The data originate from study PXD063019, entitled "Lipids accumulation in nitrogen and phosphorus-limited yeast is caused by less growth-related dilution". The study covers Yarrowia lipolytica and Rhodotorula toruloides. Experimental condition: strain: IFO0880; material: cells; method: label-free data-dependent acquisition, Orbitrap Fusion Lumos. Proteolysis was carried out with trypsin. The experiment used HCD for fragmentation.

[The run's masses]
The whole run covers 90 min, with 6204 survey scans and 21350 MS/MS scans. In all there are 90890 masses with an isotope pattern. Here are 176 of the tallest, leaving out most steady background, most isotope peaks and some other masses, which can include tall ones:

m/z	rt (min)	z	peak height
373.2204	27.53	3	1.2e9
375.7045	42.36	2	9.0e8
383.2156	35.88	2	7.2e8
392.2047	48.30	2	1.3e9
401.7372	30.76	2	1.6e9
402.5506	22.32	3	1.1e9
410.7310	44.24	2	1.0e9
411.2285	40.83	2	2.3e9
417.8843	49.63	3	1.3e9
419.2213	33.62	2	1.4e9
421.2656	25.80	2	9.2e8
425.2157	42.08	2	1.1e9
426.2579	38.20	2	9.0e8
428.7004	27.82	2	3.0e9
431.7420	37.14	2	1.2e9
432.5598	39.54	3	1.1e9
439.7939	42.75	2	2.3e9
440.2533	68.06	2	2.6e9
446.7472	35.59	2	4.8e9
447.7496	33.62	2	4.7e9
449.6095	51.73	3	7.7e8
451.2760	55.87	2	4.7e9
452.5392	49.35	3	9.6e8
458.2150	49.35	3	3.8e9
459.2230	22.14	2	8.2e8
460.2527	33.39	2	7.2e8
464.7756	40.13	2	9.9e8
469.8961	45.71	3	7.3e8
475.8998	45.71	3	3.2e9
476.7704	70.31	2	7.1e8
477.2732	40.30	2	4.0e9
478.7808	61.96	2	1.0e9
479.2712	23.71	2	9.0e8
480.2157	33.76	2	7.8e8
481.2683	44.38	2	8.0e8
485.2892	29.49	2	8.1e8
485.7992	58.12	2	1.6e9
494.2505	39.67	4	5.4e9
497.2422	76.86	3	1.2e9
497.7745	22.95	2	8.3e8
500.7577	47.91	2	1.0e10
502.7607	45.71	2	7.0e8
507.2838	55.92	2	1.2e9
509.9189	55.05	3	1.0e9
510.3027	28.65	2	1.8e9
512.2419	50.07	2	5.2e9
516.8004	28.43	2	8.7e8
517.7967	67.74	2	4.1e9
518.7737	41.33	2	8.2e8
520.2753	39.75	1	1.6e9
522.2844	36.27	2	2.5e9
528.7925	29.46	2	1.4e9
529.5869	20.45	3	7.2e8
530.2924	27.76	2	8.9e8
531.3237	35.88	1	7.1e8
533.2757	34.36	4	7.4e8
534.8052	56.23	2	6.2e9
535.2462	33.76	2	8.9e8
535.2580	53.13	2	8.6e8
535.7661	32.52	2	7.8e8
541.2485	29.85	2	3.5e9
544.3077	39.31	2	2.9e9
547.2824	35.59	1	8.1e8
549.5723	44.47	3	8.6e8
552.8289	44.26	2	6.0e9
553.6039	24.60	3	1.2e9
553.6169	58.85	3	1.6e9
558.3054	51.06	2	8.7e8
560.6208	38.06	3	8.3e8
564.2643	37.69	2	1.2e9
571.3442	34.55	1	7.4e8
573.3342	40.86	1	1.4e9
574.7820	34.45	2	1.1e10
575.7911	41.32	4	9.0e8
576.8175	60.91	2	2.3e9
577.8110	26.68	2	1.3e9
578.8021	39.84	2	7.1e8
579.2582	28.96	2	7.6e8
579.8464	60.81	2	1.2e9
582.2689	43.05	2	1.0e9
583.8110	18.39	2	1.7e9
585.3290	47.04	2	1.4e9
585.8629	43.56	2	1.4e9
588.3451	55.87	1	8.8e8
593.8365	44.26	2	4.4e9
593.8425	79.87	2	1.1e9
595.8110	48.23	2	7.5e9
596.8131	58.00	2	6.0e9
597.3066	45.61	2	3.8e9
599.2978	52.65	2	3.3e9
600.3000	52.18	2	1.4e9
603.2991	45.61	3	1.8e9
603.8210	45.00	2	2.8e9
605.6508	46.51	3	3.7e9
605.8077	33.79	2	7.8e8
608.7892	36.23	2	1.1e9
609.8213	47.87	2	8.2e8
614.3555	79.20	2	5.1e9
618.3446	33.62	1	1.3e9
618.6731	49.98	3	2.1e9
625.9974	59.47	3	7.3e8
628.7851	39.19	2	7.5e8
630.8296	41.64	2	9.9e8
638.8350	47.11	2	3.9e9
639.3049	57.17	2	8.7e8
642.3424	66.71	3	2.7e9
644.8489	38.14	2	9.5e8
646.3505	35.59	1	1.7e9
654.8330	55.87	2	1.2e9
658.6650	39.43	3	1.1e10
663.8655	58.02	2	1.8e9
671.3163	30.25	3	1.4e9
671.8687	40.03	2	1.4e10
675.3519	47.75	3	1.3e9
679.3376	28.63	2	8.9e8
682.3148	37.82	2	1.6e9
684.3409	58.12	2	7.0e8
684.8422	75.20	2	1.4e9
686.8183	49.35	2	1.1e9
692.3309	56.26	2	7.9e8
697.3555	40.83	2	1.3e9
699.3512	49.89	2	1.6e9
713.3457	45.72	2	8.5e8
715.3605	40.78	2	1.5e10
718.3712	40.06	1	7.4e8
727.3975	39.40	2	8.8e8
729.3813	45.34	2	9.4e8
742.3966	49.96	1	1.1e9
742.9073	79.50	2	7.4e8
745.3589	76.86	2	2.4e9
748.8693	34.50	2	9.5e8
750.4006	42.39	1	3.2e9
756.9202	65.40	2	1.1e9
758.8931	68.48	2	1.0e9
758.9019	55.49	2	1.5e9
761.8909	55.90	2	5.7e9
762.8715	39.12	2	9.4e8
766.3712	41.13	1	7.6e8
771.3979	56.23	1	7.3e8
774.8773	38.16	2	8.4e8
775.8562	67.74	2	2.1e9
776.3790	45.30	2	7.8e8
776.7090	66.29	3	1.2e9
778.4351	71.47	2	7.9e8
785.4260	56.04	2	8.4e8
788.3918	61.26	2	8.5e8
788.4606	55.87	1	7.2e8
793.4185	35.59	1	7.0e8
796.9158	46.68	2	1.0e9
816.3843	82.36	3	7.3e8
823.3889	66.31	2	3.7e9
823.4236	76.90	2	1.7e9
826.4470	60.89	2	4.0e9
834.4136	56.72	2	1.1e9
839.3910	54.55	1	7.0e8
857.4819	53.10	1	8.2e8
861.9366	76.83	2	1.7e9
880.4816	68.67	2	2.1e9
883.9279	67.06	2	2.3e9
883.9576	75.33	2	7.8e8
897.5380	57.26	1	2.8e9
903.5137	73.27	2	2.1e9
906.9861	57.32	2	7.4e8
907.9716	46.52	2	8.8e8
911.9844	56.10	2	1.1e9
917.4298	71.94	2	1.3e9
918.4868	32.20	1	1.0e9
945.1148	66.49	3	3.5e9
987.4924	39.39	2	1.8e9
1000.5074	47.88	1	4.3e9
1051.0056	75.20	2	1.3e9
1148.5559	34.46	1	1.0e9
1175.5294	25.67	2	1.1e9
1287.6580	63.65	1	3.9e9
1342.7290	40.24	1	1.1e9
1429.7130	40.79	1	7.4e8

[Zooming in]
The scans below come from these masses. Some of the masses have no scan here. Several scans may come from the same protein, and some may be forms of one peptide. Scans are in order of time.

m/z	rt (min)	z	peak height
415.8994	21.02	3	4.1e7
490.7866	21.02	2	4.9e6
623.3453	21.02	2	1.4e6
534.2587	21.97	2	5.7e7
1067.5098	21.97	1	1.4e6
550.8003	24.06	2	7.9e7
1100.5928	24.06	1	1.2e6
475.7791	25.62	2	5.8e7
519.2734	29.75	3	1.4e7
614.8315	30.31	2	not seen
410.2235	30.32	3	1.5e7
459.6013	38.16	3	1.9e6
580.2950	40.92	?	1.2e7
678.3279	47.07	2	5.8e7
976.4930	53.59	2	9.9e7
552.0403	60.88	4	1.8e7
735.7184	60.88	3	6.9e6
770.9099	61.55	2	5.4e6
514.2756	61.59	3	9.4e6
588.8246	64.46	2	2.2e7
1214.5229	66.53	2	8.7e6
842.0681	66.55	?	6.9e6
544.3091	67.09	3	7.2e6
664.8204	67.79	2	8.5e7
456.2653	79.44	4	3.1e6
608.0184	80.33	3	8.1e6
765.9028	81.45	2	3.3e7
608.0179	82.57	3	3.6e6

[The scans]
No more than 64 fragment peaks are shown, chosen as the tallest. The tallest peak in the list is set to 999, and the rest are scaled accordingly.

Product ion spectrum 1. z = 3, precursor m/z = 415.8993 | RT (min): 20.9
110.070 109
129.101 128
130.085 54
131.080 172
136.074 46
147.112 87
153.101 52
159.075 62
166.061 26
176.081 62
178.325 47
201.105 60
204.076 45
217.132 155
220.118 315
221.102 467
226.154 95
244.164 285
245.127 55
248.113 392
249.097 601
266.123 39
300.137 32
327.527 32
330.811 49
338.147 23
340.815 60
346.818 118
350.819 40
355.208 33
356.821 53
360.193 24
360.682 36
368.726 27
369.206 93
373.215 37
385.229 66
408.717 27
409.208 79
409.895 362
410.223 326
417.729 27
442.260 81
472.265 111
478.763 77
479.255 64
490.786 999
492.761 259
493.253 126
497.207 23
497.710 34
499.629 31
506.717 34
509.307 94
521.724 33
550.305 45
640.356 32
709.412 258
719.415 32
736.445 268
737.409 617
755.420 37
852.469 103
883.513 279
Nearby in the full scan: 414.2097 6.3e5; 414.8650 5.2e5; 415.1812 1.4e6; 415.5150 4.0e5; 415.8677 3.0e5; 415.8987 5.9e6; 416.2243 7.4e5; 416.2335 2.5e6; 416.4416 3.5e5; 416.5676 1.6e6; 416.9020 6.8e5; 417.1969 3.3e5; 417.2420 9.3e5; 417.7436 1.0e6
Call: QHPFARPPAPK
Assignment confidence: 99%
Protein: BY PROTMAP: gi|342320325|gb|EGU12266.1| Proteophosphoglycan ppg4 [Rhodotorula glutinis ATCC 204091] (FGENESH: predicted gene_16.158, A0A0K3CVF2)
Assigned peaks: 110.070 [imm H], 129.101 [y(1)-18], 130.085 [y(1)-17], 147.112 [y(1)], 217.132 [int PF-28], 226.154 [y(2)-18], 244.164 [y(2)], 245.127 [int PF], 248.113 [b(2)-18], 249.097 [b(2)-17], 266.123 [b(2)], 327.527 [y(9)(3+)], 360.193 [b(6)-18(2+)], 360.682 [b(6)-17(2+)], 368.726 [y(7)(2+)], 373.215 [y(10)(3+)], 408.717 [b(7)-18(2+)], 409.208 [b(7)-17(2+)], 409.895 [p-18(3+)], 410.223 [p-17(3+)], 442.260 [y(8)(2+)], 472.265 [int PFAR], 490.786 [y(9)(2+)], 492.761 [b(9)-18(2+)], 493.253 [b(9)-17(2+)], 509.307 [y(5)], 719.415 [y(7)-17], 736.445 [y(7)], 883.513 [y(8)]

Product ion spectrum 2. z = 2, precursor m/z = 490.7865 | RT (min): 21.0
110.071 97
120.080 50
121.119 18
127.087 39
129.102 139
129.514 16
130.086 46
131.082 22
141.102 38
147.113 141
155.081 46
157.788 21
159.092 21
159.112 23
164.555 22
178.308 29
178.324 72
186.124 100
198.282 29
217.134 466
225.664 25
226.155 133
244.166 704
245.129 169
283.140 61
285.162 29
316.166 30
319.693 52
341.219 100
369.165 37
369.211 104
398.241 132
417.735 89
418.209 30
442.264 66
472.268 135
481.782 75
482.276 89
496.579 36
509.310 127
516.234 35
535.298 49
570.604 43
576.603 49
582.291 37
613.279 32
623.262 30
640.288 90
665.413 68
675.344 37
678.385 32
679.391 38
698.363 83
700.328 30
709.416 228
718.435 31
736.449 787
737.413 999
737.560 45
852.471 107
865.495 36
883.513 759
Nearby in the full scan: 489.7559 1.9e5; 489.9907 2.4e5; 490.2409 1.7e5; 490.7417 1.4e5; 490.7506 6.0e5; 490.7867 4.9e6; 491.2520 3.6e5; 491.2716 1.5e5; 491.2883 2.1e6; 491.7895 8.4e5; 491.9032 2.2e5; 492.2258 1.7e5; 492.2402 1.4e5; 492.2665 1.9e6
Compared with scan 1, this peptide measures about 265.12 Da lighter. The two peak together, so the shorter may have broken off the longer in the ion source. Recurring here: that scan's y(1), y(2), y(5), y(7), y(8) and y(8)(2+).
Call: PFARPPAPK
Assignment confidence: 99%
Protein: BY PROTMAP: gi|342320325|gb|EGU12266.1| Proteophosphoglycan ppg4 [Rhodotorula glutinis ATCC 204091] (FGENESH: predicted gene_16.158, A0A0K3CVF2)
Assigned peaks: 120.080 [imm F], 129.102 [y(1)-18], 130.086 [y(1)-17], 147.113 [y(1)], 217.134 [a(2)], 226.155 [y(2)-18], 244.166 [y(2)], 245.129 [b(2)], 285.162 [b(5)(2+)], 316.166 [b(3)], 369.211 [b(7)(2+)], 417.735 [b(8)(2+)], 442.264 [y(8)(2+)], 472.268 [b(4)], 481.782 [p-18(2+)], 482.276 [p-17(2+)], 509.310 [y(5)], 665.413 [y(6)], 709.416 [a(7)], 736.449 [y(7)], 737.413 [b(7)], 883.513 [y(8)]

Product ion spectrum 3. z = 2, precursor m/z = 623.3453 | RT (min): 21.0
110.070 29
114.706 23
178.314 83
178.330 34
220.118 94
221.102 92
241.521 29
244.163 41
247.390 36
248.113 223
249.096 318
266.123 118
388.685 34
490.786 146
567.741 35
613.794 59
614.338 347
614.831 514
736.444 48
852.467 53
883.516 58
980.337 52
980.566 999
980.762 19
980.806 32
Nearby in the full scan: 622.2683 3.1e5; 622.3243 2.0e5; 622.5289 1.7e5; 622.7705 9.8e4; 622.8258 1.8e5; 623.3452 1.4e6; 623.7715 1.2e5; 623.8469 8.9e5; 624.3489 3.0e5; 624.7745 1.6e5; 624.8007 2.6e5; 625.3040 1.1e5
The same neutral mass as scan 1, at another charge and at about the same time. The peaks in common include that scan's b(2), y(2), y(7), y(8) and y(9)(2+).
Call: QHPFARPPAPK
Assignment confidence: 90%
Protein: BY PROTMAP: gi|342320325|gb|EGU12266.1| Proteophosphoglycan ppg4 [Rhodotorula glutinis ATCC 204091] (FGENESH: predicted gene_16.158, A0A0K3CVF2)
Assigned peaks: 110.070 [imm H], 244.163 [y(2)], 248.113 [b(2)-18], 249.096 [b(2)-17], 266.123 [b(2)], 490.786 [y(9)(2+)], 614.338 [p-18(2+)], 614.831 [p-17(2+)], 736.444 [y(7)], 883.516 [y(8)], 980.566 [y(9)]

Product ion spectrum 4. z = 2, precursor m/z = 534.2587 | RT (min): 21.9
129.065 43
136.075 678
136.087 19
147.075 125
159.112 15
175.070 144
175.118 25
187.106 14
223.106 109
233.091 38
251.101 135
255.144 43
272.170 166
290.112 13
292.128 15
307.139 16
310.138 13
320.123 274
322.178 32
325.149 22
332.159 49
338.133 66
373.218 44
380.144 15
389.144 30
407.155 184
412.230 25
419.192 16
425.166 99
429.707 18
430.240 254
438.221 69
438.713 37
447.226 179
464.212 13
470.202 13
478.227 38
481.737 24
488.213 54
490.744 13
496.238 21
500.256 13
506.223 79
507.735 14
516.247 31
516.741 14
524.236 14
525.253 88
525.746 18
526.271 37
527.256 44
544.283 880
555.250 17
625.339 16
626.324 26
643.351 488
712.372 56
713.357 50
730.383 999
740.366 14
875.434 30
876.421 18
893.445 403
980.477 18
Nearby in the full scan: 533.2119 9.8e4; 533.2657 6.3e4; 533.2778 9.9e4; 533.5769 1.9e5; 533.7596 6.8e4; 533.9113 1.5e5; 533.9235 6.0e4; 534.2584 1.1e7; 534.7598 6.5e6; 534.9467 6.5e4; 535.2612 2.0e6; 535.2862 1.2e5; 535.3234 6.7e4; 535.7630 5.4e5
Call: SSYSVNGTPR
Assignment confidence: 99%
Protein: Kinetochore protein SPC25 (RHTO0S_10e03708g, A0A061B644)
Assigned peaks: 136.075 [imm Y], 147.075 [a(2)], 159.112 [int SV-28], 175.070 [b(2)], 175.118 [y(1)], 187.106 [int SV], 223.106 [int SY-28], 233.091 [int SY-18], 251.101 [int SY], 255.144 [y(2)-17], 272.170 [y(2)], 310.138 [a(3)], 320.123 [b(3)-18], 322.178 [y(6)(2+)], 338.133 [b(3)], 373.218 [y(3)], 407.155 [b(4)-18], 412.230 [y(4)-18], 425.166 [b(4)], 430.240 [y(4)], 438.221 [y(8)-18(2+)], 438.713 [y(8)-17(2+)], 447.226 [y(8)(2+)], 464.212 [int YSVN], 481.737 [y(9)-18(2+)], 490.744 [y(9)(2+)], 496.238 [a(5)], 506.223 [b(5)-18], 524.236 [b(5)], 525.253 [p-18(2+)], 525.746 [p-17(2+)], 526.271 [y(5)-18], 527.256 [y(5)-17], 544.283 [y(5)], 625.339 [y(6)-18], 626.324 [y(6)-17], 643.351 [y(6)], 712.372 [y(7)-18], 713.357 [y(7)-17], 730.383 [y(7)], 875.434 [y(8)-18], 876.421 [y(8)-17], 893.445 [y(8)], 980.477 [y(9)]

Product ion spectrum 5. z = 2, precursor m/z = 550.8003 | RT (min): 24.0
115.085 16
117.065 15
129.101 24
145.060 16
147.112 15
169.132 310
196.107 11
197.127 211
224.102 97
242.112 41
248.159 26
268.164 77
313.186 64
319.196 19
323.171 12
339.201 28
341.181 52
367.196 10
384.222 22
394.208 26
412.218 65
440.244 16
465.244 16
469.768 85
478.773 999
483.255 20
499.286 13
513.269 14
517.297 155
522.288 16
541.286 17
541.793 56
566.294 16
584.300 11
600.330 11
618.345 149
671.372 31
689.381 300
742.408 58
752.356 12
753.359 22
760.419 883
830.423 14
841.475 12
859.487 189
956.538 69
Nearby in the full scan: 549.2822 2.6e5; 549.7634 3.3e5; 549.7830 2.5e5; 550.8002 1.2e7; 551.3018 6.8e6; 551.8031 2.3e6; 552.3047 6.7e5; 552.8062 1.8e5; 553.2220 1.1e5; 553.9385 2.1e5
Call: GSPVAATPTATK
Assignment confidence: 99%
Protein: BY PROTMAP: gi|342320325|gb|EGU12266.1| Proteophosphoglycan ppg4 [Rhodotorula glutinis ATCC 204091] (FGENESH: predicted gene_16.158, A0A0K3CVF2)
Assigned peaks: 117.065 [a(2)], 129.101 [y(1)-18], 145.060 [b(2)], 147.112 [y(1)], 169.132 [int PV-28], 197.127 [int PV], 224.102 [b(3)-18], 242.112 [b(3)], 248.159 [y(2)], 268.164 [int PVA], 313.186 [a(4)], 319.196 [y(3)], 323.171 [b(4)-18], 339.201 [int PVAA], 341.181 [b(4)], 384.222 [a(5)], 394.208 [b(5)-18], 412.218 [b(5)], 465.244 [b(6)-18], 469.768 [y(10)-18(2+)], 478.773 [y(10)(2+)], 483.255 [b(6)], 499.286 [y(5)-18], 517.297 [y(5)], 522.288 [y(11)(2+)], 541.793 [p-18(2+)], 566.294 [b(7)-18], 584.300 [b(7)], 600.330 [y(6)-18], 618.345 [y(6)], 671.372 [y(7)-18], 689.381 [y(7)], 742.408 [y(8)-18], 760.419 [y(8)], 841.475 [y(9)-18], 859.487 [y(9)], 956.538 [y(10)]

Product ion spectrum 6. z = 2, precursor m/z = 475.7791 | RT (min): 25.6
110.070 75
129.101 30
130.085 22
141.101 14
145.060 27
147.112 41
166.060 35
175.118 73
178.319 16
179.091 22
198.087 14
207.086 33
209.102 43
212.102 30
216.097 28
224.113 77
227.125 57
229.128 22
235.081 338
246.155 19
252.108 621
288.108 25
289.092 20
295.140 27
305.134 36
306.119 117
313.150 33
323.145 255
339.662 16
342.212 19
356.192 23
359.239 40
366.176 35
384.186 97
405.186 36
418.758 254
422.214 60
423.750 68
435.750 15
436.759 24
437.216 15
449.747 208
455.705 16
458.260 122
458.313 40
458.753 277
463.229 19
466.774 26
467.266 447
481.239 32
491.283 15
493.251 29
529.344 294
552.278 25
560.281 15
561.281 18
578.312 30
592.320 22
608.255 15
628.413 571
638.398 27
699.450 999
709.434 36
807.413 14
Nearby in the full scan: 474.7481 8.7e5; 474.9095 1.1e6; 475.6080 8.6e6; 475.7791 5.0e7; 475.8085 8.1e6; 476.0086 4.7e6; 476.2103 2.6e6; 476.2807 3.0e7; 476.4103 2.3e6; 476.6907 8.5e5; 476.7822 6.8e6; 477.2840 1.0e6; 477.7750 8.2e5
Call: NHAVAVLAR
Assignment confidence: 99%
Protein: Short-chain dehydrogenase/reductase SDR family protein (Rt10032_c08g3651, A0A511KJJ1)
Assigned peaks: 110.070 [imm H], 175.118 [y(1)], 209.102 [int HA], 224.113 [a(2)], 229.128 [y(2)-17], 235.081 [b(2)-17], 246.155 [y(2)], 252.108 [b(2)], 305.134 [b(3)-18], 306.119 [b(3)-17], 323.145 [b(3)], 342.212 [y(3)-17], 359.239 [y(3)], 405.186 [b(4)-17], 418.758 [y(8)(2+)], 422.214 [b(4)], 466.774 [p-18(2+)], 467.266 [p-17(2+)], 493.251 [b(5)], 529.344 [y(5)], 592.320 [b(6)], 628.413 [y(6)], 699.450 [y(7)]

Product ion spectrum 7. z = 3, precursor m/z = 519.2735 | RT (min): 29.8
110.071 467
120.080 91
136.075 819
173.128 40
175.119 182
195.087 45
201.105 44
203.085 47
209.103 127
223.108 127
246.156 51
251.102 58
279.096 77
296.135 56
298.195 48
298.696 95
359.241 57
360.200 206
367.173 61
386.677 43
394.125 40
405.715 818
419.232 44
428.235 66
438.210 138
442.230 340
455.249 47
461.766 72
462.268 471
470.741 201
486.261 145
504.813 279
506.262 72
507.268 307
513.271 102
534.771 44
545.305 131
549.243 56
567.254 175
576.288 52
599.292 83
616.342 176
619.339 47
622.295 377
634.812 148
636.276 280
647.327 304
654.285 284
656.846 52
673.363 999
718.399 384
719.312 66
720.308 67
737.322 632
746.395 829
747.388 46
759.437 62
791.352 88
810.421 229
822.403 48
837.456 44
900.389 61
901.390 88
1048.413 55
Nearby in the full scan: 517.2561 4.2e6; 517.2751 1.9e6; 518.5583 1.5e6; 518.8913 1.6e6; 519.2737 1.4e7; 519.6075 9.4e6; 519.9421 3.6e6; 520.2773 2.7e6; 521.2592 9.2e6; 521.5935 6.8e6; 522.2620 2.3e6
Call: SRGAFGAVHGAGEAIR
Assignment confidence: 99%
Protein: Uncharacterized protein (AAT19DRAFT_9427, A0A2T0A251)
Assigned peaks: 110.071 [imm H], 120.080 [imm F], 175.119 [y(1)], 195.087 [int HG], 359.241 [y(3)], 405.715 [y(8)(2+)], 442.230 [b(9)(2+)], 455.249 [y(9)(2+)], 470.741 [b(10)(2+)], 506.262 [b(11)(2+)], 513.271 [p-18(3+)], 534.771 [b(12)(2+)], 545.305 [y(5)], 576.288 [b(6)], 599.292 [b(13)(2+)], 616.342 [y(6)], 634.812 [b(14)(2+)], 647.327 [b(7)], 656.846 [y(14)(2+)], 673.363 [y(7)], 718.399 [a(8)], 746.395 [b(8)], 810.421 [y(8)]

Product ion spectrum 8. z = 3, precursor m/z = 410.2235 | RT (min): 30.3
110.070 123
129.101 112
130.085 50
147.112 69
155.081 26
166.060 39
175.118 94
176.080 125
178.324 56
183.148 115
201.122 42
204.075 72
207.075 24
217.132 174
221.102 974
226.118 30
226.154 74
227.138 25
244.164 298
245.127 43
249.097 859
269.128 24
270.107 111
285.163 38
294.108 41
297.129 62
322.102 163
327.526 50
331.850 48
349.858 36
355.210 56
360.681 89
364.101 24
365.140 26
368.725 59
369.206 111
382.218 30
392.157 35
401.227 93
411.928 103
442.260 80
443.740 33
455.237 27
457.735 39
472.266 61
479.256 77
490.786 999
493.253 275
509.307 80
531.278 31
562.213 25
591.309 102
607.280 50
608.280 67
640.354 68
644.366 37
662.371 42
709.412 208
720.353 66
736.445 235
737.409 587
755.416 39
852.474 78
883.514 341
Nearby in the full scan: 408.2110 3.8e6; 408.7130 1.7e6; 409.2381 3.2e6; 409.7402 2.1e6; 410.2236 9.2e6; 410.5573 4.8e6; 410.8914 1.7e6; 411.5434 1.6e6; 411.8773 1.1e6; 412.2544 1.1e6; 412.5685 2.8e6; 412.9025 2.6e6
Against scan 3, the neutral mass is about 17.03 Da lighter. Shared peaks include scan 3's y(2), y(7), y(8) and y(9)(2+). Moved by the same mass: scan 3's b(2) to 249.097.
Call: [Gln->pyro-Glu]-QHPFARPPAPK
Assignment confidence: 99%
Protein: BY PROTMAP: gi|342320325|gb|EGU12266.1| Proteophosphoglycan ppg4 [Rhodotorula glutinis ATCC 204091] (FGENESH: predicted gene_16.158, A0A0K3CVF2)
Assigned peaks: 110.070 [imm H], 129.101 [y(1)-18], 130.085 [y(1)-17], 147.112 [y(1)], 217.132 [int PF-28], 221.102 [a(2)], 226.154 [y(2)-18], 227.138 [y(2)-17], 244.164 [y(2)], 245.127 [int PF], 249.097 [b(2)], 327.526 [y(9)(3+)], 360.681 [b(6)(2+)], 368.725 [y(7)(2+)], 442.260 [y(8)(2+)], 457.735 [b(8)(2+)], 472.266 [int PFAR], 490.786 [y(9)(2+)], 493.253 [b(9)(2+)], 509.307 [y(5)], 720.353 [b(6)], 736.445 [y(7)], 883.514 [y(8)]

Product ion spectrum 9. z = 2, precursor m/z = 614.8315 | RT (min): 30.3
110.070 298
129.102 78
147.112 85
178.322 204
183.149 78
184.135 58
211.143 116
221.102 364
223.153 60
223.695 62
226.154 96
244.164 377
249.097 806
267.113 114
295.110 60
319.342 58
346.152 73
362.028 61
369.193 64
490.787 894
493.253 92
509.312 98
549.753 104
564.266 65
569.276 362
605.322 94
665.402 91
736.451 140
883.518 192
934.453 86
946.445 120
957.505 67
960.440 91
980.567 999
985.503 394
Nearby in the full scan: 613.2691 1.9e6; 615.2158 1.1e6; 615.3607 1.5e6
Same neutral mass as scan 8, in a different charge state and at about the same time. The peaks in common include that scan's b(2), b(9)(2+), y(1), y(2), y(5), y(7), y(8) and y(9)(2+).
Call: [Gln->pyro-Glu]-QHPFARPPAPK
Assignment confidence: 99%
Protein: BY PROTMAP: gi|342320325|gb|EGU12266.1| Proteophosphoglycan ppg4 [Rhodotorula glutinis ATCC 204091] (FGENESH: predicted gene_16.158, A0A0K3CVF2)
Assigned peaks: 110.070 [imm H], 129.102 [y(1)-18], 147.112 [y(1)], 221.102 [a(2)], 226.154 [y(2)-18], 244.164 [y(2)], 249.097 [b(2)], 346.152 [b(3)], 490.787 [y(9)(2+)], 493.253 [b(9)(2+)], 509.312 [y(5)], 564.266 [b(5)], 665.402 [y(6)], 736.451 [y(7)], 883.518 [y(8)], 957.505 [a(9)], 980.567 [y(9)], 985.503 [b(9)]

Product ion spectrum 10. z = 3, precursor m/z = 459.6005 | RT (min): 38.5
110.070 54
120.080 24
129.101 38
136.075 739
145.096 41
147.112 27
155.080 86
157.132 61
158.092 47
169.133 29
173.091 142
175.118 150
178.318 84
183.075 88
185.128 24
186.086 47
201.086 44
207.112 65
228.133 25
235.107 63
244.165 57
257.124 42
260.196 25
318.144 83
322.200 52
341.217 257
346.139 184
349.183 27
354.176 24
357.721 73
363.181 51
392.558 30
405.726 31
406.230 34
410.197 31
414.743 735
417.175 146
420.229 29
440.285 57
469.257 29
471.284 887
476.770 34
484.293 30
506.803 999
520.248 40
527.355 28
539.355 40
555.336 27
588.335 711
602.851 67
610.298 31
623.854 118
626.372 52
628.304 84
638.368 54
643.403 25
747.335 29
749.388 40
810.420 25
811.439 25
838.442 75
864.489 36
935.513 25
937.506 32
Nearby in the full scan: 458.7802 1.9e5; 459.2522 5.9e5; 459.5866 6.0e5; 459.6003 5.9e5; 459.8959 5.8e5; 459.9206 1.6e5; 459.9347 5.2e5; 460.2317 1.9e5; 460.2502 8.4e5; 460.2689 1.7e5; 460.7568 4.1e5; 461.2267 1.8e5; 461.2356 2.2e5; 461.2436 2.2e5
Call: TADRPSPIVVPPK
Assignment confidence: 99%
Protein: BY PROTMAP: gi|342320325|gb|EGU12266.1| Proteophosphoglycan ppg4 [Rhodotorula glutinis ATCC 204091] (FGENESH: predicted gene_16.158, A0A0K3CVF2)
Assigned peaks: 129.101 [y(1)-18], 145.096 [a(2)], 147.112 [y(1)], 155.080 [b(2)-18], 173.091 [b(2)], 244.165 [y(2)], 341.217 [y(3)], 354.176 [b(7)-18(2+)], 363.181 [b(7)(2+)], 440.285 [y(4)], 469.257 [b(9)(2+)], 539.355 [y(5)], 602.851 [y(11)(2+)], 610.298 [b(6)-18], 628.304 [b(6)], 638.368 [y(12)(2+)], 838.442 [b(8)], 937.506 [b(9)]

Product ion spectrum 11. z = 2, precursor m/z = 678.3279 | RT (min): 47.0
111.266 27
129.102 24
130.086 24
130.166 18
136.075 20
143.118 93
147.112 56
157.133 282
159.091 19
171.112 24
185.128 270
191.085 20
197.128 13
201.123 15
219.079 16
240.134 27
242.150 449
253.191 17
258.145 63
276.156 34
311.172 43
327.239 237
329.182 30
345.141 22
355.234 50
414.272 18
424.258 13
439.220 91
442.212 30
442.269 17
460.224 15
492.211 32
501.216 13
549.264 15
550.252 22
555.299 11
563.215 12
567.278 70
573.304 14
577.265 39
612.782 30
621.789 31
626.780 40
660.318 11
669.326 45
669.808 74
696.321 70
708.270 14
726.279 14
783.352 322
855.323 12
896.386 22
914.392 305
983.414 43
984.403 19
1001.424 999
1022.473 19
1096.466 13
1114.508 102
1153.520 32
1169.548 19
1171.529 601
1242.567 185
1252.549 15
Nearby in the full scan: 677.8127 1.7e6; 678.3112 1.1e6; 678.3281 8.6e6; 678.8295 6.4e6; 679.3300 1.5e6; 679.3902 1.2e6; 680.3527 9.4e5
Call: LAGLSMSEQYEK
Assignment confidence: 99%
Protein: Integral membrane protein (Rt10032_c09g3839, A0A511KHH3)
Assigned peaks: 129.102 [y(1)-18], 130.086 [y(1)-17], 136.075 [imm Y], 143.118 [int GL-28], 147.112 [y(1)], 157.133 [a(2)], 171.112 [int GL], 185.128 [b(2)], 191.085 [int SM-28], 201.123 [int LS], 219.079 [int SM], 242.150 [b(3)], 258.145 [y(2)-18], 276.156 [y(2)], 327.239 [a(4)], 329.182 [int AGLS], 345.141 [int SEQ], 355.234 [b(4)], 414.272 [a(5)], 424.258 [b(5)-18], 439.220 [y(3)], 442.269 [b(5)], 492.211 [y(8)-18(2+)], 501.216 [y(8)(2+)], 549.264 [y(4)-18], 550.252 [y(4)-17], 555.299 [b(6)-18], 567.278 [y(4)], 573.304 [b(6)], 577.265 [y(10)-18(2+)], 612.782 [y(11)-18(2+)], 621.789 [y(11)(2+)], 669.326 [p-18(2+)], 696.321 [y(5)], 783.352 [y(6)], 896.386 [y(7)-18], 914.392 [y(7)], 983.414 [y(8)-18], 984.403 [y(8)-17], 1001.424 [y(8)], 1114.508 [y(9)], 1153.520 [y(10)-18], 1171.529 [y(10)], 1242.567 [y(11)]

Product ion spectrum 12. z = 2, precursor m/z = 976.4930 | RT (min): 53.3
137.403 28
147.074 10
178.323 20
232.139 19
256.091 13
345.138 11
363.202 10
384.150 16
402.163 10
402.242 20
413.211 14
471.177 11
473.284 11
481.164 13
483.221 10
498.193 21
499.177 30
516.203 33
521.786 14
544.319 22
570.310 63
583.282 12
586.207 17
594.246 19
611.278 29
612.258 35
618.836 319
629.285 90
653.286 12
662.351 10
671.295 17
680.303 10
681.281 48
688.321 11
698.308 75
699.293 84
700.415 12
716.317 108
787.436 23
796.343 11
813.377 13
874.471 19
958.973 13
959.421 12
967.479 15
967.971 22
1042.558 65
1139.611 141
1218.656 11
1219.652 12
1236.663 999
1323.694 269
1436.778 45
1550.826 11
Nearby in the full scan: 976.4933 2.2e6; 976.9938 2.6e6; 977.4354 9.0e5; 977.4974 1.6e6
Call: DTGAGNLSPPPASSGVAAGLGR
Assignment confidence: 99%
Protein: BY PROTMAP: gi|342320325|gb|EGU12266.1| Proteophosphoglycan ppg4 [Rhodotorula glutinis ATCC 204091] (FGENESH: predicted gene_16.158, A0A0K3CVF2)
Assigned peaks: 232.139 [y(2)], 256.091 [b(3)-18], 345.138 [b(4)], 363.202 [int PPPA], 384.150 [b(5)-18], 402.163 [b(5)], 402.242 [y(4)], 473.284 [y(5)], 498.193 [b(6)-18], 499.177 [b(6)-17], 516.203 [b(6)], 521.786 [y(12)(2+)], 544.319 [y(6)], 570.310 [y(13)(2+)], 611.278 [b(7)-18], 612.258 [b(7)-17], 618.836 [y(14)(2+)], 629.285 [b(7)], 662.351 [y(15)(2+)], 688.321 [a(8)], 698.308 [b(8)-18], 699.293 [b(8)-17], 716.317 [b(8)], 787.436 [y(9)], 796.343 [b(9)-17], 813.377 [b(9)], 874.471 [y(10)], 967.479 [p-18(2+)], 967.971 [p-17(2+)], 1042.558 [y(12)], 1139.611 [y(13)], 1218.656 [y(14)-18], 1219.652 [y(14)-18+i], 1236.663 [y(14)], 1323.694 [y(15)], 1436.778 [y(16)], 1550.826 [y(17)]

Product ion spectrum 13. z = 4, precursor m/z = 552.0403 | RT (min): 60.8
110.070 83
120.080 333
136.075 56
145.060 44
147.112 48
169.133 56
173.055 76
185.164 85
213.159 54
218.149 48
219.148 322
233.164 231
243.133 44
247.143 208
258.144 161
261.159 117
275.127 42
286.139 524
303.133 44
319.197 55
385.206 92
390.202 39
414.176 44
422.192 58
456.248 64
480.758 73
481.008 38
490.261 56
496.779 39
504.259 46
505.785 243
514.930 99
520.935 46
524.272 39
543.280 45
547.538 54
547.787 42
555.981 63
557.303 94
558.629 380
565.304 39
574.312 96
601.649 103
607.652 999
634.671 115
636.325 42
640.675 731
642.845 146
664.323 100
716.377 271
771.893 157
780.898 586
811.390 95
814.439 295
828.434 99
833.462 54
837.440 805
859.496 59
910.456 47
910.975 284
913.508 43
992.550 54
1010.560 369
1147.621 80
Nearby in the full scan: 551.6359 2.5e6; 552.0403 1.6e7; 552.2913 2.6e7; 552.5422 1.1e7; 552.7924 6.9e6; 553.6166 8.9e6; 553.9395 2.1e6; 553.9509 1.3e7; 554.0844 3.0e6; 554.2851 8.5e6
Call: DGIVFLEFHHPVGTVTHTAK
Assignment confidence: 99%
Protein: BY PROTMAP: gi|342320638|gb|EGU12577.1| Proteophosphoglycan ppg4 [Rhodotorula glutinis ATCC 204091] (FGENESH: predicted gene_1.119, A0A0K3C5Z4)
Assigned peaks: 110.070 [imm H], 120.080 [imm F], 145.060 [a(2)], 147.112 [y(1)], 173.055 [b(2)], 185.164 [int IV-28], 213.159 [int IV], 218.149 [y(2)], 219.148 [int VF-28], 233.164 [int FL-28], 243.133 [int LE], 247.143 [int VF], 258.144 [a(3)], 261.159 [int FL], 286.139 [b(3)], 319.197 [y(3)], 385.206 [b(4)], 390.202 [int FLE], 414.176 [int EFH], 422.192 [int FHH], 480.758 [y(17)(4+)], 481.008 [y(17)(4+)+i], 496.779 [y(10)-18(2+)], 505.785 [y(10)(2+)], 520.935 [y(14)(3+)], 547.538 [p-18(4+)], 547.787 [p-17(4+)], 557.303 [y(5)], 558.629 [y(15)(3+)], 565.304 [y(11)-18(2+)], 574.312 [y(11)(2+)], 607.652 [y(16)(3+)], 640.675 [y(17)(3+)], 642.845 [y(12)(2+)], 716.377 [y(13)(2+)], 771.893 [y(14)-18(2+)], 780.898 [y(14)(2+)], 814.439 [y(8)], 828.434 [y(15)-18(2+)], 837.440 [y(15)(2+)], 910.975 [y(16)(2+)], 913.508 [y(9)], 992.550 [y(10)-18], 1010.560 [y(10)], 1147.621 [y(11)]

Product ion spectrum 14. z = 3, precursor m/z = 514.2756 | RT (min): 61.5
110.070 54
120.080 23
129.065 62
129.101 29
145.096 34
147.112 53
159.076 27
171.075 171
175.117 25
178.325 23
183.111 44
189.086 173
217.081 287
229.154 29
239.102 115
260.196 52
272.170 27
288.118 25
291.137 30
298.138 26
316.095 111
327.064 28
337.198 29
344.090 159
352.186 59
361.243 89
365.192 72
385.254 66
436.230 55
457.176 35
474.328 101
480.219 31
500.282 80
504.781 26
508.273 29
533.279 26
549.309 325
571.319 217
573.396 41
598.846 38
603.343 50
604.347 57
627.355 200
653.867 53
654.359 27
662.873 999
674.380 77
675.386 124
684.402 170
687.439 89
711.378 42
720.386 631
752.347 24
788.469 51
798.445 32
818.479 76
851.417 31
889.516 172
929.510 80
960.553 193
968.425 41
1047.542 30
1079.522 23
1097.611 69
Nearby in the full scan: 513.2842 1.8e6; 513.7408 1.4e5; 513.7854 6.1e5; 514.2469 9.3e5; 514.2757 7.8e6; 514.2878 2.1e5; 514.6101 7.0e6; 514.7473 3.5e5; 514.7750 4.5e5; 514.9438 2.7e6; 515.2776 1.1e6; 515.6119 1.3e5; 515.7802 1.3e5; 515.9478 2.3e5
Call: TDAGVHAAMNVLTLK
Assignment confidence: 99%
Protein: tRNA pseudouridine synthase 1 (FGENESH: predicted gene_9.132, A0A0K3CKG4)
Assigned peaks: 110.070 [imm H], 129.065 [int AG], 129.101 [y(1)-18], 147.112 [y(1)], 189.086 [a(2)], 217.081 [b(2)], 229.154 [y(4)-17(2+)], 260.196 [y(2)], 288.118 [b(3)], 291.137 [b(6)(2+)], 361.243 [y(3)], 365.192 [int AGVH], 474.328 [y(4)], 508.273 [p-18(3+)], 549.309 [y(10)(2+)], 573.396 [y(5)], 598.846 [y(11)(2+)], 627.355 [y(12)(2+)], 653.867 [y(13)-18(2+)], 654.359 [y(13)-17(2+)], 662.873 [y(13)(2+)], 687.439 [y(6)], 711.378 [y(14)-18(2+)], 720.386 [y(14)(2+)], 818.479 [y(7)], 889.516 [y(8)], 960.553 [y(9)], 968.425 [b(10)], 1097.611 [y(10)]

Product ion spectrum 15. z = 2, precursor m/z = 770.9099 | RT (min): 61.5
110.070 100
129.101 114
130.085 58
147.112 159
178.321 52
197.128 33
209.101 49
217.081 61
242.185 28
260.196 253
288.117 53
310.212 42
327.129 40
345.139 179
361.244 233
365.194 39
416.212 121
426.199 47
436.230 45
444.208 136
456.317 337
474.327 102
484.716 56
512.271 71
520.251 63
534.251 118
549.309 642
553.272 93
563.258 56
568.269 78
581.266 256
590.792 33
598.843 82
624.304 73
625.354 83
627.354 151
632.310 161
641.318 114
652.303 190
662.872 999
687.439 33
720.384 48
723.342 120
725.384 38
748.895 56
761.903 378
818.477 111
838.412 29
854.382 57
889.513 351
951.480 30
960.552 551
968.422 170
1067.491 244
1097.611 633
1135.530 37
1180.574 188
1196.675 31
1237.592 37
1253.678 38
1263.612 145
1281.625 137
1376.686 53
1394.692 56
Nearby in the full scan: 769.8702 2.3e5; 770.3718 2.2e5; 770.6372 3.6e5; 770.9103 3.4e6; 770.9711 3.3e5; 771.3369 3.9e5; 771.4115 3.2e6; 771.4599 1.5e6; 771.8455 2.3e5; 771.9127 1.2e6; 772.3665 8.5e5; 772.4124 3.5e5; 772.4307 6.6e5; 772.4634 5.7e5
Same neutral mass as scan 14, at another charge and at about the same time. Recurring here: scan 14's y(8), y(9), y(10), y(10)(2+), y(11)(2+), y(12)(2+), y(13)(2+) and y(14)(2+).
Call: TDAGVHAAMNVLTLK
Assignment confidence: 99%
Protein: tRNA pseudouridine synthase 1 (FGENESH: predicted gene_9.132, A0A0K3CKG4)
Assigned peaks: 110.070 [imm H], 129.101 [y(1)-18], 130.085 [y(1)-17], 147.112 [y(1)], 209.101 [int HA], 217.081 [b(2)], 242.185 [y(2)-18], 260.196 [y(2)], 288.117 [b(3)], 327.129 [b(4)-18], 345.139 [b(4)], 361.244 [y(3)], 365.194 [int AGVH], 416.212 [a(5)], 426.199 [b(5)-18], 444.208 [b(5)], 456.317 [y(4)-18], 474.327 [y(4)], 484.716 [b(10)(2+)], 534.251 [b(11)(2+)], 549.309 [y(10)(2+)], 553.272 [a(6)], 563.258 [b(6)-18], 581.266 [b(6)], 590.792 [b(12)(2+)], 598.843 [y(11)(2+)], 624.304 [a(7)], 627.354 [y(12)(2+)], 632.310 [b(13)-18(2+)], 641.318 [b(13)(2+)], 652.303 [b(7)], 662.872 [y(13)(2+)], 687.439 [y(6)], 720.384 [y(14)(2+)], 723.342 [b(8)], 761.903 [p-18(2+)], 818.477 [y(7)], 854.382 [b(9)], 889.513 [y(8)], 960.552 [y(9)], 968.422 [b(10)], 1067.491 [b(11)], 1097.611 [y(10)], 1180.574 [b(12)], 1196.675 [y(11)], 1263.612 [b(13)-18], 1281.625 [b(13)], 1376.686 [b(14)-18]

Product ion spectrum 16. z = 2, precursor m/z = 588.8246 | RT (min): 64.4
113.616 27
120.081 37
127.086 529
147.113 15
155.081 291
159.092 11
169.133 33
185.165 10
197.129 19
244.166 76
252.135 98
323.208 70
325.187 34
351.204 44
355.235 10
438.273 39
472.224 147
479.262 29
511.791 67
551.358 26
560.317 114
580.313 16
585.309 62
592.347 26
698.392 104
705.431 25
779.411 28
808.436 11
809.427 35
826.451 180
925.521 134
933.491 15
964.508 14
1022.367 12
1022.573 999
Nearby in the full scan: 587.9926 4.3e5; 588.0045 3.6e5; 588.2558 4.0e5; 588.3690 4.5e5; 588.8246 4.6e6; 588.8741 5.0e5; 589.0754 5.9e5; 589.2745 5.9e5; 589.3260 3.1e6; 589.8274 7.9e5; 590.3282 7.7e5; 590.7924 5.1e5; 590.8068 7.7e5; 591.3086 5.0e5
Call: GPPVQLIC[Nethylmaleimide]PK
Assignment confidence: 99%
Protein: Protein-serine/threonine kinase (Rt10032_c03g1644, A0A511KB65)
Assigned peaks: 127.086 [a(2)], 147.113 [y(1)], 155.081 [b(2)], 169.133 [int PV-28], 197.129 [int PV], 244.166 [y(2)], 252.135 [b(3)], 323.208 [a(4)], 325.187 [int PVQ], 351.204 [b(4)], 355.235 [int QLI], 438.273 [int PVQL], 472.224 [y(3)], 479.262 [b(5)], 511.791 [y(8)(2+)], 551.358 [int PVQLI], 560.317 [y(9)(2+)], 580.313 [p-17(2+)], 585.309 [y(4)], 592.347 [b(6)], 698.392 [y(5)], 705.431 [b(7)], 779.411 [int PVQLIC[Nethylmaleimide]], 809.427 [y(6)-17], 826.451 [y(6)], 925.521 [y(7)], 933.491 [b(8)], 1022.573 [y(8)]

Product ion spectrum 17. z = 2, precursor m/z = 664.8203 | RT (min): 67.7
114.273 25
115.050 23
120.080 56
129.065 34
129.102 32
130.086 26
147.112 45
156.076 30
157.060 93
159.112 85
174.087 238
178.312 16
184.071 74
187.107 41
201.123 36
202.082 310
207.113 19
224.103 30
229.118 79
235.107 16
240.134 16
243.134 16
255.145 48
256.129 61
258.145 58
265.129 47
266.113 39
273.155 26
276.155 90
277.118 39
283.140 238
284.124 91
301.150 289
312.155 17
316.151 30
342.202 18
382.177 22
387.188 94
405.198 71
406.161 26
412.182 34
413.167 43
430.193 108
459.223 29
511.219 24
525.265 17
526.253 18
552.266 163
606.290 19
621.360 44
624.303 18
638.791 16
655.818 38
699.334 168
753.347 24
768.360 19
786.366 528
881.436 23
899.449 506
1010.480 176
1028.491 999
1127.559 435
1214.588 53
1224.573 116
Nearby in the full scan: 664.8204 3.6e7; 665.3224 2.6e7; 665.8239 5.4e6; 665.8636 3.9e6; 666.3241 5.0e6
Call: NSVELSFFEEK
Assignment confidence: 99%
Protein: Kinetochore protein SPC25 (RHTO0S_10e03708g, A0A061B644)
Assigned peaks: 120.080 [imm F], 129.102 [y(1)-18], 130.086 [y(1)-17], 147.112 [y(1)], 159.112 [int SV-28], 174.087 [a(2)], 184.071 [b(2)-18], 187.107 [int SV], 201.123 [int LS], 202.082 [b(2)], 207.113 [int SF-28], 229.118 [int VE], 235.107 [int SF], 243.134 [int EL], 258.145 [y(2)-18], 273.155 [a(3)], 276.155 [y(2)], 277.118 [int FE], 283.140 [b(3)-18], 284.124 [b(3)-17], 301.150 [b(3)], 316.151 [int SVE], 342.202 [int VEL], 382.177 [int SFF], 387.188 [y(3)-18], 405.198 [y(3)], 406.161 [int FEE], 412.182 [b(4)-18], 413.167 [b(4)-17], 430.193 [b(4)], 511.219 [int SFFE], 525.265 [b(5)-18], 526.253 [b(5)-17], 552.266 [y(4)], 655.818 [p-18(2+)], 699.334 [y(5)], 768.360 [y(6)-18], 786.366 [y(6)], 881.436 [y(7)-18], 899.449 [y(7)], 1010.480 [y(8)-18], 1028.491 [y(8)], 1127.559 [y(9)], 1214.588 [y(10)]

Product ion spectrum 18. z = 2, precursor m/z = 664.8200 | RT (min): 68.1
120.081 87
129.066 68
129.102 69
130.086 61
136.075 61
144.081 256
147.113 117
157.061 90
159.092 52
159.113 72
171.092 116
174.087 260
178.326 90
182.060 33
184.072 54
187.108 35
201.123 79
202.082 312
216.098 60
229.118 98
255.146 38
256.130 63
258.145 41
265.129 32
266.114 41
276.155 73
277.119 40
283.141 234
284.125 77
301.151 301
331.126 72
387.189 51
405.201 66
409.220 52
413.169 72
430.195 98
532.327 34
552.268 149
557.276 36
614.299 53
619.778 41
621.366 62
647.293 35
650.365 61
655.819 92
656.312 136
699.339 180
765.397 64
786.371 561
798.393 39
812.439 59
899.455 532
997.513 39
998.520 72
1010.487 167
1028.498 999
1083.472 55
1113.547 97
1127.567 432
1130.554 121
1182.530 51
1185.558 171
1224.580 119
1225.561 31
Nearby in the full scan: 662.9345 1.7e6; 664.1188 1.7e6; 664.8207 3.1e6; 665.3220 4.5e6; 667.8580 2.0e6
The same precursor as scan 17 and at about the same time. The peaks in common include scan 17's y(2), y(3), y(4), y(5), y(6), y(7), y(8) and y(9).
Call: NSVELSFFEEK
Assignment confidence: 99%
Protein: Kinetochore protein SPC25 (RHTO0S_10e03708g, A0A061B644)
Assigned peaks: 120.081 [imm F], 129.102 [y(1)-18], 130.086 [y(1)-17], 147.113 [y(1)], 159.113 [int SV-28], 174.087 [a(2)], 184.072 [b(2)-18], 187.108 [int SV], 201.123 [int LS], 202.082 [b(2)], 229.118 [int VE], 258.145 [y(2)-18], 276.155 [y(2)], 277.119 [int FE], 283.141 [b(3)-18], 284.125 [b(3)-17], 301.151 [b(3)], 387.189 [y(3)-18], 405.201 [y(3)], 413.169 [b(4)-17], 430.195 [b(4)], 552.268 [y(4)], 655.819 [p-18(2+)], 656.312 [p-17(2+)], 699.339 [y(5)], 786.371 [y(6)], 899.455 [y(7)], 1010.487 [y(8)-18], 1028.498 [y(8)], 1127.567 [y(9)], 1182.530 [b(10)]

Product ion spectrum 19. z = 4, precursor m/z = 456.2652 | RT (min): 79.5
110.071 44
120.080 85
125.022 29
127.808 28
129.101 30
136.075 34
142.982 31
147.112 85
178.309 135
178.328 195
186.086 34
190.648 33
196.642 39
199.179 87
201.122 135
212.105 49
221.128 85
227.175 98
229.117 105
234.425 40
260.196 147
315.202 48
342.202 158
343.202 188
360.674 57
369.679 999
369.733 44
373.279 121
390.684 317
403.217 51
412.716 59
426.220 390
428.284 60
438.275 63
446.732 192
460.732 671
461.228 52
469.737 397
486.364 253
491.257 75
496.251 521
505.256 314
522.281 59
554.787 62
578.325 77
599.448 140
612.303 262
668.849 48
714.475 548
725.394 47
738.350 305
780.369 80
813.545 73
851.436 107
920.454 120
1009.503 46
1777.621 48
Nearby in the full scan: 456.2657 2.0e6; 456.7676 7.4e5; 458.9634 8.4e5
Call: HREVTDLSAVDILLLK
Assignment confidence: 99%
Protein: RHTO0S17e01354g1_1 (RHTO0S_17e01354g, A0A061BEC1)
Assigned peaks: 110.071 [imm H], 129.101 [y(1)-18], 147.112 [y(1)], 199.179 [int IL-28], 201.122 [int VT], 212.105 [b(3)(2+)], 227.175 [int IL], 229.117 [int EV], 260.196 [y(2)], 342.202 [int DIL], 360.674 [b(6)-18(2+)], 369.679 [b(6)(2+)], 373.279 [y(3)], 426.220 [b(7)(2+)], 460.732 [b(8)-18(2+)], 461.228 [b(8)-17(2+)], 469.737 [b(8)(2+)], 486.364 [y(4)], 496.251 [b(9)-18(2+)], 505.256 [b(9)(2+)], 522.281 [b(4)], 554.787 [b(10)(2+)], 599.448 [y(5)], 612.303 [b(11)(2+)], 668.849 [b(12)(2+)], 714.475 [y(6)], 725.394 [b(13)(2+)], 738.350 [b(6)], 813.545 [y(7)], 851.436 [b(7)], 920.454 [b(8)-18], 1009.503 [b(9)]

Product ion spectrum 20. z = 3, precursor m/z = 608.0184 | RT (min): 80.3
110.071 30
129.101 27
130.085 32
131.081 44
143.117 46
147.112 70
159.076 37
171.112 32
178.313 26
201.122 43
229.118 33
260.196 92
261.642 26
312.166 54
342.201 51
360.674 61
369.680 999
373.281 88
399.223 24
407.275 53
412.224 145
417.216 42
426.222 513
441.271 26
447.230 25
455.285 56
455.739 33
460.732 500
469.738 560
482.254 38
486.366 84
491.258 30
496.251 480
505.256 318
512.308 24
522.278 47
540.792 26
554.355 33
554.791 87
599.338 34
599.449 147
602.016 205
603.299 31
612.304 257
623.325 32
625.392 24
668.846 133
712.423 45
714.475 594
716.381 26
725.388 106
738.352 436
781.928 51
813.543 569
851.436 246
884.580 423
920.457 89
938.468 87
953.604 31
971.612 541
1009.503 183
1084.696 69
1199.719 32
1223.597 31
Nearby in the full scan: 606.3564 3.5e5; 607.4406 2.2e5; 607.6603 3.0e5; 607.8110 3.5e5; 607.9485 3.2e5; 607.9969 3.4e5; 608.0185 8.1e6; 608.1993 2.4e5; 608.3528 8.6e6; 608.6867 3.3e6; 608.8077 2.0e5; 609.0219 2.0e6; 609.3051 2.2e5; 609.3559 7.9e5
Same neutral mass as scan 19, at another charge. Shared peaks include that scan's b(13)(2+), y(1), y(2), y(3), y(4), y(5), y(6) and y(7).
Call: HREVTDLSAVDILLLK
Assignment confidence: 99%
Protein: RHTO0S17e01354g1_1 (RHTO0S_17e01354g, A0A061BEC1)
Assigned peaks: 110.071 [imm H], 129.101 [y(1)-18], 130.085 [y(1)-17], 131.081 [int SA-28], 143.117 [int AV-28], 147.112 [y(1)], 159.076 [int SA], 171.112 [int AV], 201.122 [int VT], 229.118 [int EV], 260.196 [y(2)], 261.642 [b(4)(2+)], 312.166 [b(5)(2+)], 342.201 [int DIL], 360.674 [b(6)-18(2+)], 369.680 [b(6)(2+)], 373.281 [y(3)], 399.223 [int AVDI], 407.275 [y(7)(2+)], 417.216 [b(7)-18(2+)], 426.222 [b(7)(2+)], 441.271 [int VDIL], 455.285 [int DILL], 460.732 [b(8)-18(2+)], 469.738 [b(8)(2+)], 486.366 [y(4)], 496.251 [b(9)-18(2+)], 505.256 [b(9)(2+)], 522.278 [b(4)], 554.791 [b(10)(2+)], 599.449 [y(5)], 602.016 [p-18(3+)], 603.299 [b(11)-18(2+)], 612.304 [b(11)(2+)], 623.325 [b(5)], 668.846 [b(12)(2+)], 714.475 [y(6)], 716.381 [b(13)-18(2+)], 725.388 [b(13)(2+)], 738.352 [b(6)], 781.928 [b(14)(2+)], 813.543 [y(7)], 851.436 [b(7)], 884.580 [y(8)], 920.457 [b(8)-18], 938.468 [b(8)], 953.604 [y(9)-18], 971.612 [y(9)], 1009.503 [b(9)], 1084.696 [y(10)], 1199.719 [y(11)], 1223.597 [b(11)]

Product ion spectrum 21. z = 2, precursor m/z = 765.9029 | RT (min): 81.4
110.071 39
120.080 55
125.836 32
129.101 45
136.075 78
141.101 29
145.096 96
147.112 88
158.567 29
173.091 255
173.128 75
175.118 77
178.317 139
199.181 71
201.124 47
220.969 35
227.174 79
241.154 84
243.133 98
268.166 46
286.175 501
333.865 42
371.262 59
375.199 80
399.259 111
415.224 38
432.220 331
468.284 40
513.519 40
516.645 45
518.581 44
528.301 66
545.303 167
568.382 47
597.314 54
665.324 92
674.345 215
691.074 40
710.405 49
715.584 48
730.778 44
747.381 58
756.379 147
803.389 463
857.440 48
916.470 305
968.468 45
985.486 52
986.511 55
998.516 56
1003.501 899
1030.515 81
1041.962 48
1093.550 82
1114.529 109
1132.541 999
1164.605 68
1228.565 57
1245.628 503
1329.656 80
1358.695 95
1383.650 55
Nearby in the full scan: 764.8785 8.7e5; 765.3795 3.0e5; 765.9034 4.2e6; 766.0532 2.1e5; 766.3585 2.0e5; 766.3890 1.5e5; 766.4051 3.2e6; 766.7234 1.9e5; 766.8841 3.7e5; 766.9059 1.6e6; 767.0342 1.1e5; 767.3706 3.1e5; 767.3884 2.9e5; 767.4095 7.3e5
Call: TALLESLEEIGAER
Assignment confidence: 99%
Protein: Kinetochore protein SPC25 (RHTO0S_10e03708g, A0A061B644)
Assigned peaks: 145.096 [a(2)], 173.091 [b(2)], 173.128 [int SL-28], 175.118 [y(1)], 199.181 [int LL-28], 201.124 [int SL], 227.174 [int LL], 243.133 [int LE], 268.166 [b(3)-18], 286.175 [b(3)], 371.262 [a(4)], 375.199 [y(3)], 399.259 [b(4)], 432.220 [y(4)], 528.301 [b(5)], 545.303 [y(5)], 597.314 [b(6)-18], 674.345 [y(6)], 710.405 [b(7)-18], 803.389 [y(7)], 916.470 [y(8)], 985.486 [y(9)-18], 986.511 [b(9)], 1003.501 [y(9)], 1114.529 [y(10)-18], 1132.541 [y(10)], 1245.628 [y(11)]

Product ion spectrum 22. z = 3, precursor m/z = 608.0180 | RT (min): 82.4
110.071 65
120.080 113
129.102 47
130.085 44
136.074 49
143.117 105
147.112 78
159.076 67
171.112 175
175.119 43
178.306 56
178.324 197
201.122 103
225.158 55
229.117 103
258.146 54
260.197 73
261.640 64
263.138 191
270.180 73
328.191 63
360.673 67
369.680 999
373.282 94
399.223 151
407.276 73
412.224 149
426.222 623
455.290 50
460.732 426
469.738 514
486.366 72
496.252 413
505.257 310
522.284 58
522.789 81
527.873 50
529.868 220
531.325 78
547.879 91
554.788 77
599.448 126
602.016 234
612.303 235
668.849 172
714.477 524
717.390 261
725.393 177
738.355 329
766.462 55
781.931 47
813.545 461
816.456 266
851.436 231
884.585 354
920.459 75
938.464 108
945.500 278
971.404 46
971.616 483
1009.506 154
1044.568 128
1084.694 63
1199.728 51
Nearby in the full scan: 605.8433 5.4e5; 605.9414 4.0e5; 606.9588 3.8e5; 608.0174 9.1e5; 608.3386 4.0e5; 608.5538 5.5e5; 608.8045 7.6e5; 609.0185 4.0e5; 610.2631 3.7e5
The same neutral mass as scan 19, at another charge, but 3 min later. Shared peaks include that scan's b(13)(2+), y(1), y(2), y(3), y(4), y(5), y(6) and y(7).
Call: HREVTDLSAVDILLLK
Assignment confidence: 99%
Protein: RHTO0S17e01354g1_1 (RHTO0S_17e01354g, A0A061BEC1)
Assigned peaks: 110.071 [imm H], 129.102 [y(1)-18], 130.085 [y(1)-17], 143.117 [int AV-28], 147.112 [y(1)], 159.076 [int SA], 171.112 [int AV], 201.122 [int VT], 229.117 [int EV], 258.146 [int SAV], 260.197 [y(2)], 261.640 [b(4)(2+)], 360.673 [b(6)-18(2+)], 369.680 [b(6)(2+)], 373.282 [y(3)], 399.223 [int AVDI], 407.276 [y(7)(2+)], 426.222 [b(7)(2+)], 455.290 [int DILL], 460.732 [b(8)-18(2+)], 469.738 [b(8)(2+)], 486.366 [y(4)], 496.252 [b(9)-18(2+)], 505.257 [b(9)(2+)], 522.284 [b(4)], 554.788 [b(10)(2+)], 599.448 [y(5)], 602.016 [p-18(3+)], 612.303 [b(11)(2+)], 668.849 [b(12)(2+)], 714.477 [y(6)], 725.393 [b(13)(2+)], 738.355 [b(6)], 781.931 [b(14)(2+)], 813.545 [y(7)], 851.436 [b(7)], 884.585 [y(8)], 920.459 [b(8)-18], 938.464 [b(8)], 971.616 [y(9)], 1009.506 [b(9)], 1084.694 [y(10)], 1199.728 [y(11)]

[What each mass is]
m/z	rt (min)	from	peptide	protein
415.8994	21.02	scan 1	QHPFARPPAPK	BY PROTMAP: gi|342320325|gb|EGU12266.1| Proteophosphoglycan ppg4 [Rhodotorula glutinis ATCC 204091] (A0A0K3CVF2)
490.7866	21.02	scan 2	PFARPPAPK	BY PROTMAP: gi|342320325|gb|EGU12266.1| Proteophosphoglycan ppg4 [Rhodotorula glutinis ATCC 204091] (A0A0K3CVF2)
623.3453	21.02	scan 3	QHPFARPPAPK	BY PROTMAP: gi|342320325|gb|EGU12266.1| Proteophosphoglycan ppg4 [Rhodotorula glutinis ATCC 204091] (A0A0K3CVF2)
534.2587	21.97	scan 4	SSYSVNGTPR	Kinetochore protein SPC25 (A0A061B644)
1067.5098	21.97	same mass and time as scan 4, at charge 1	SSYSVNGTPR	Kinetochore protein SPC25 (A0A061B644)
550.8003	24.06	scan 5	GSPVAATPTATK	BY PROTMAP: gi|342320325|gb|EGU12266.1| Proteophosphoglycan ppg4 [Rhodotorula glutinis ATCC 204091] (A0A0K3CVF2)
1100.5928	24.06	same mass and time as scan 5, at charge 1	GSPVAATPTATK	BY PROTMAP: gi|342320325|gb|EGU12266.1| Proteophosphoglycan ppg4 [Rhodotorula glutinis ATCC 204091] (A0A0K3CVF2)
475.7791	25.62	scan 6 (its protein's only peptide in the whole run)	NHAVAVLAR	Short-chain dehydrogenase/reductase SDR family protein (A0A511KJJ1) (rests on one peptide)
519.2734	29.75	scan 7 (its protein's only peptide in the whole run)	SRGAFGAVHGAGEAIR	Uncharacterized protein (A0A2T0A251) (rests on one peptide)
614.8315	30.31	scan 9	[Gln->pyro-Glu]-QHPFARPPAPK	BY PROTMAP: gi|342320325|gb|EGU12266.1| Proteophosphoglycan ppg4 [Rhodotorula glutinis ATCC 204091] (A0A0K3CVF2)
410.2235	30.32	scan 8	[Gln->pyro-Glu]-QHPFARPPAPK	BY PROTMAP: gi|342320325|gb|EGU12266.1| Proteophosphoglycan ppg4 [Rhodotorula glutinis ATCC 204091] (A0A0K3CVF2)
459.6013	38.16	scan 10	TADRPSPIVVPPK	BY PROTMAP: gi|342320325|gb|EGU12266.1| Proteophosphoglycan ppg4 [Rhodotorula glutinis ATCC 204091] (A0A0K3CVF2)
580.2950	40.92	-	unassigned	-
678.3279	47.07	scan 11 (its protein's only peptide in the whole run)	LAGLSMSEQYEK	Integral membrane protein (A0A511KHH3) (rests on one peptide)
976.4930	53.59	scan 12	DTGAGNLSPPPASSGVAAGLGR	BY PROTMAP: gi|342320325|gb|EGU12266.1| Proteophosphoglycan ppg4 [Rhodotorula glutinis ATCC 204091] (A0A0K3CVF2)
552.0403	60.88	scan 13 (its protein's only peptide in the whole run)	DGIVFLEFHHPVGTVTHTAK	BY PROTMAP: gi|342320638|gb|EGU12577.1| Proteophosphoglycan ppg4 [Rhodotorula glutinis ATCC 204091] (A0A0K3C5Z4) (rests on one peptide)
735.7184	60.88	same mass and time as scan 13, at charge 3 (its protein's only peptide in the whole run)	DGIVFLEFHHPVGTVTHTAK	BY PROTMAP: gi|342320638|gb|EGU12577.1| Proteophosphoglycan ppg4 [Rhodotorula glutinis ATCC 204091] (A0A0K3C5Z4) (rests on one peptide)
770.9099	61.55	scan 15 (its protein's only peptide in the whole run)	TDAGVHAAMNVLTLK	tRNA pseudouridine synthase 1 (A0A0K3CKG4) (rests on one peptide)
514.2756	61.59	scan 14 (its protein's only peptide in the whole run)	TDAGVHAAMNVLTLK	tRNA pseudouridine synthase 1 (A0A0K3CKG4) (rests on one peptide)
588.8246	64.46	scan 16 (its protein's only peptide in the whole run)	GPPVQLIC[Nethylmaleimide]PK	Protein-serine/threonine kinase (A0A511KB65) (rests on one peptide)
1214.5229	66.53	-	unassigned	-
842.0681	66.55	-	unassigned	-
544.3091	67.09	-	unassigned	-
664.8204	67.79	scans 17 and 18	NSVELSFFEEK	Kinetochore protein SPC25 (A0A061B644)
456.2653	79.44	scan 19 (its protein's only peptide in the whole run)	HREVTDLSAVDILLLK	RHTO0S17e01354g1_1 (A0A061BEC1) (rests on one peptide)
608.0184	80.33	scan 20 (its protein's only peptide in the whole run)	HREVTDLSAVDILLLK	RHTO0S17e01354g1_1 (A0A061BEC1) (rests on one peptide)
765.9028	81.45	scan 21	TALLESLEEIGAER	Kinetochore protein SPC25 (A0A061B644)
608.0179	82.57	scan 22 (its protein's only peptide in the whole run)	HREVTDLSAVDILLLK	RHTO0S17e01354g1_1 (A0A061BEC1) (rests on one peptide)

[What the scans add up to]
- Scans 1, 2, 3, 5, 8, 9, 10 and 12: 5 peptides of BY PROTMAP: gi|342320325|gb|EGU12266.1| Proteophosphoglycan ppg4 [Rhodotorula glutinis ATCC 204091] (FGENESH: predicted gene_16.158, A0A0K3CVF2). These scans cover residues 254-265, 452-462, 883-904 and 992-1004 of its 1212 residues.
- Scans 4, 17, 18 and 21: 3 peptides of Kinetochore protein SPC25 (RHTO0S_10e03708g, A0A061B644). These scans cover residues 18-27, 108-121 and 205-215 of its 329 residues.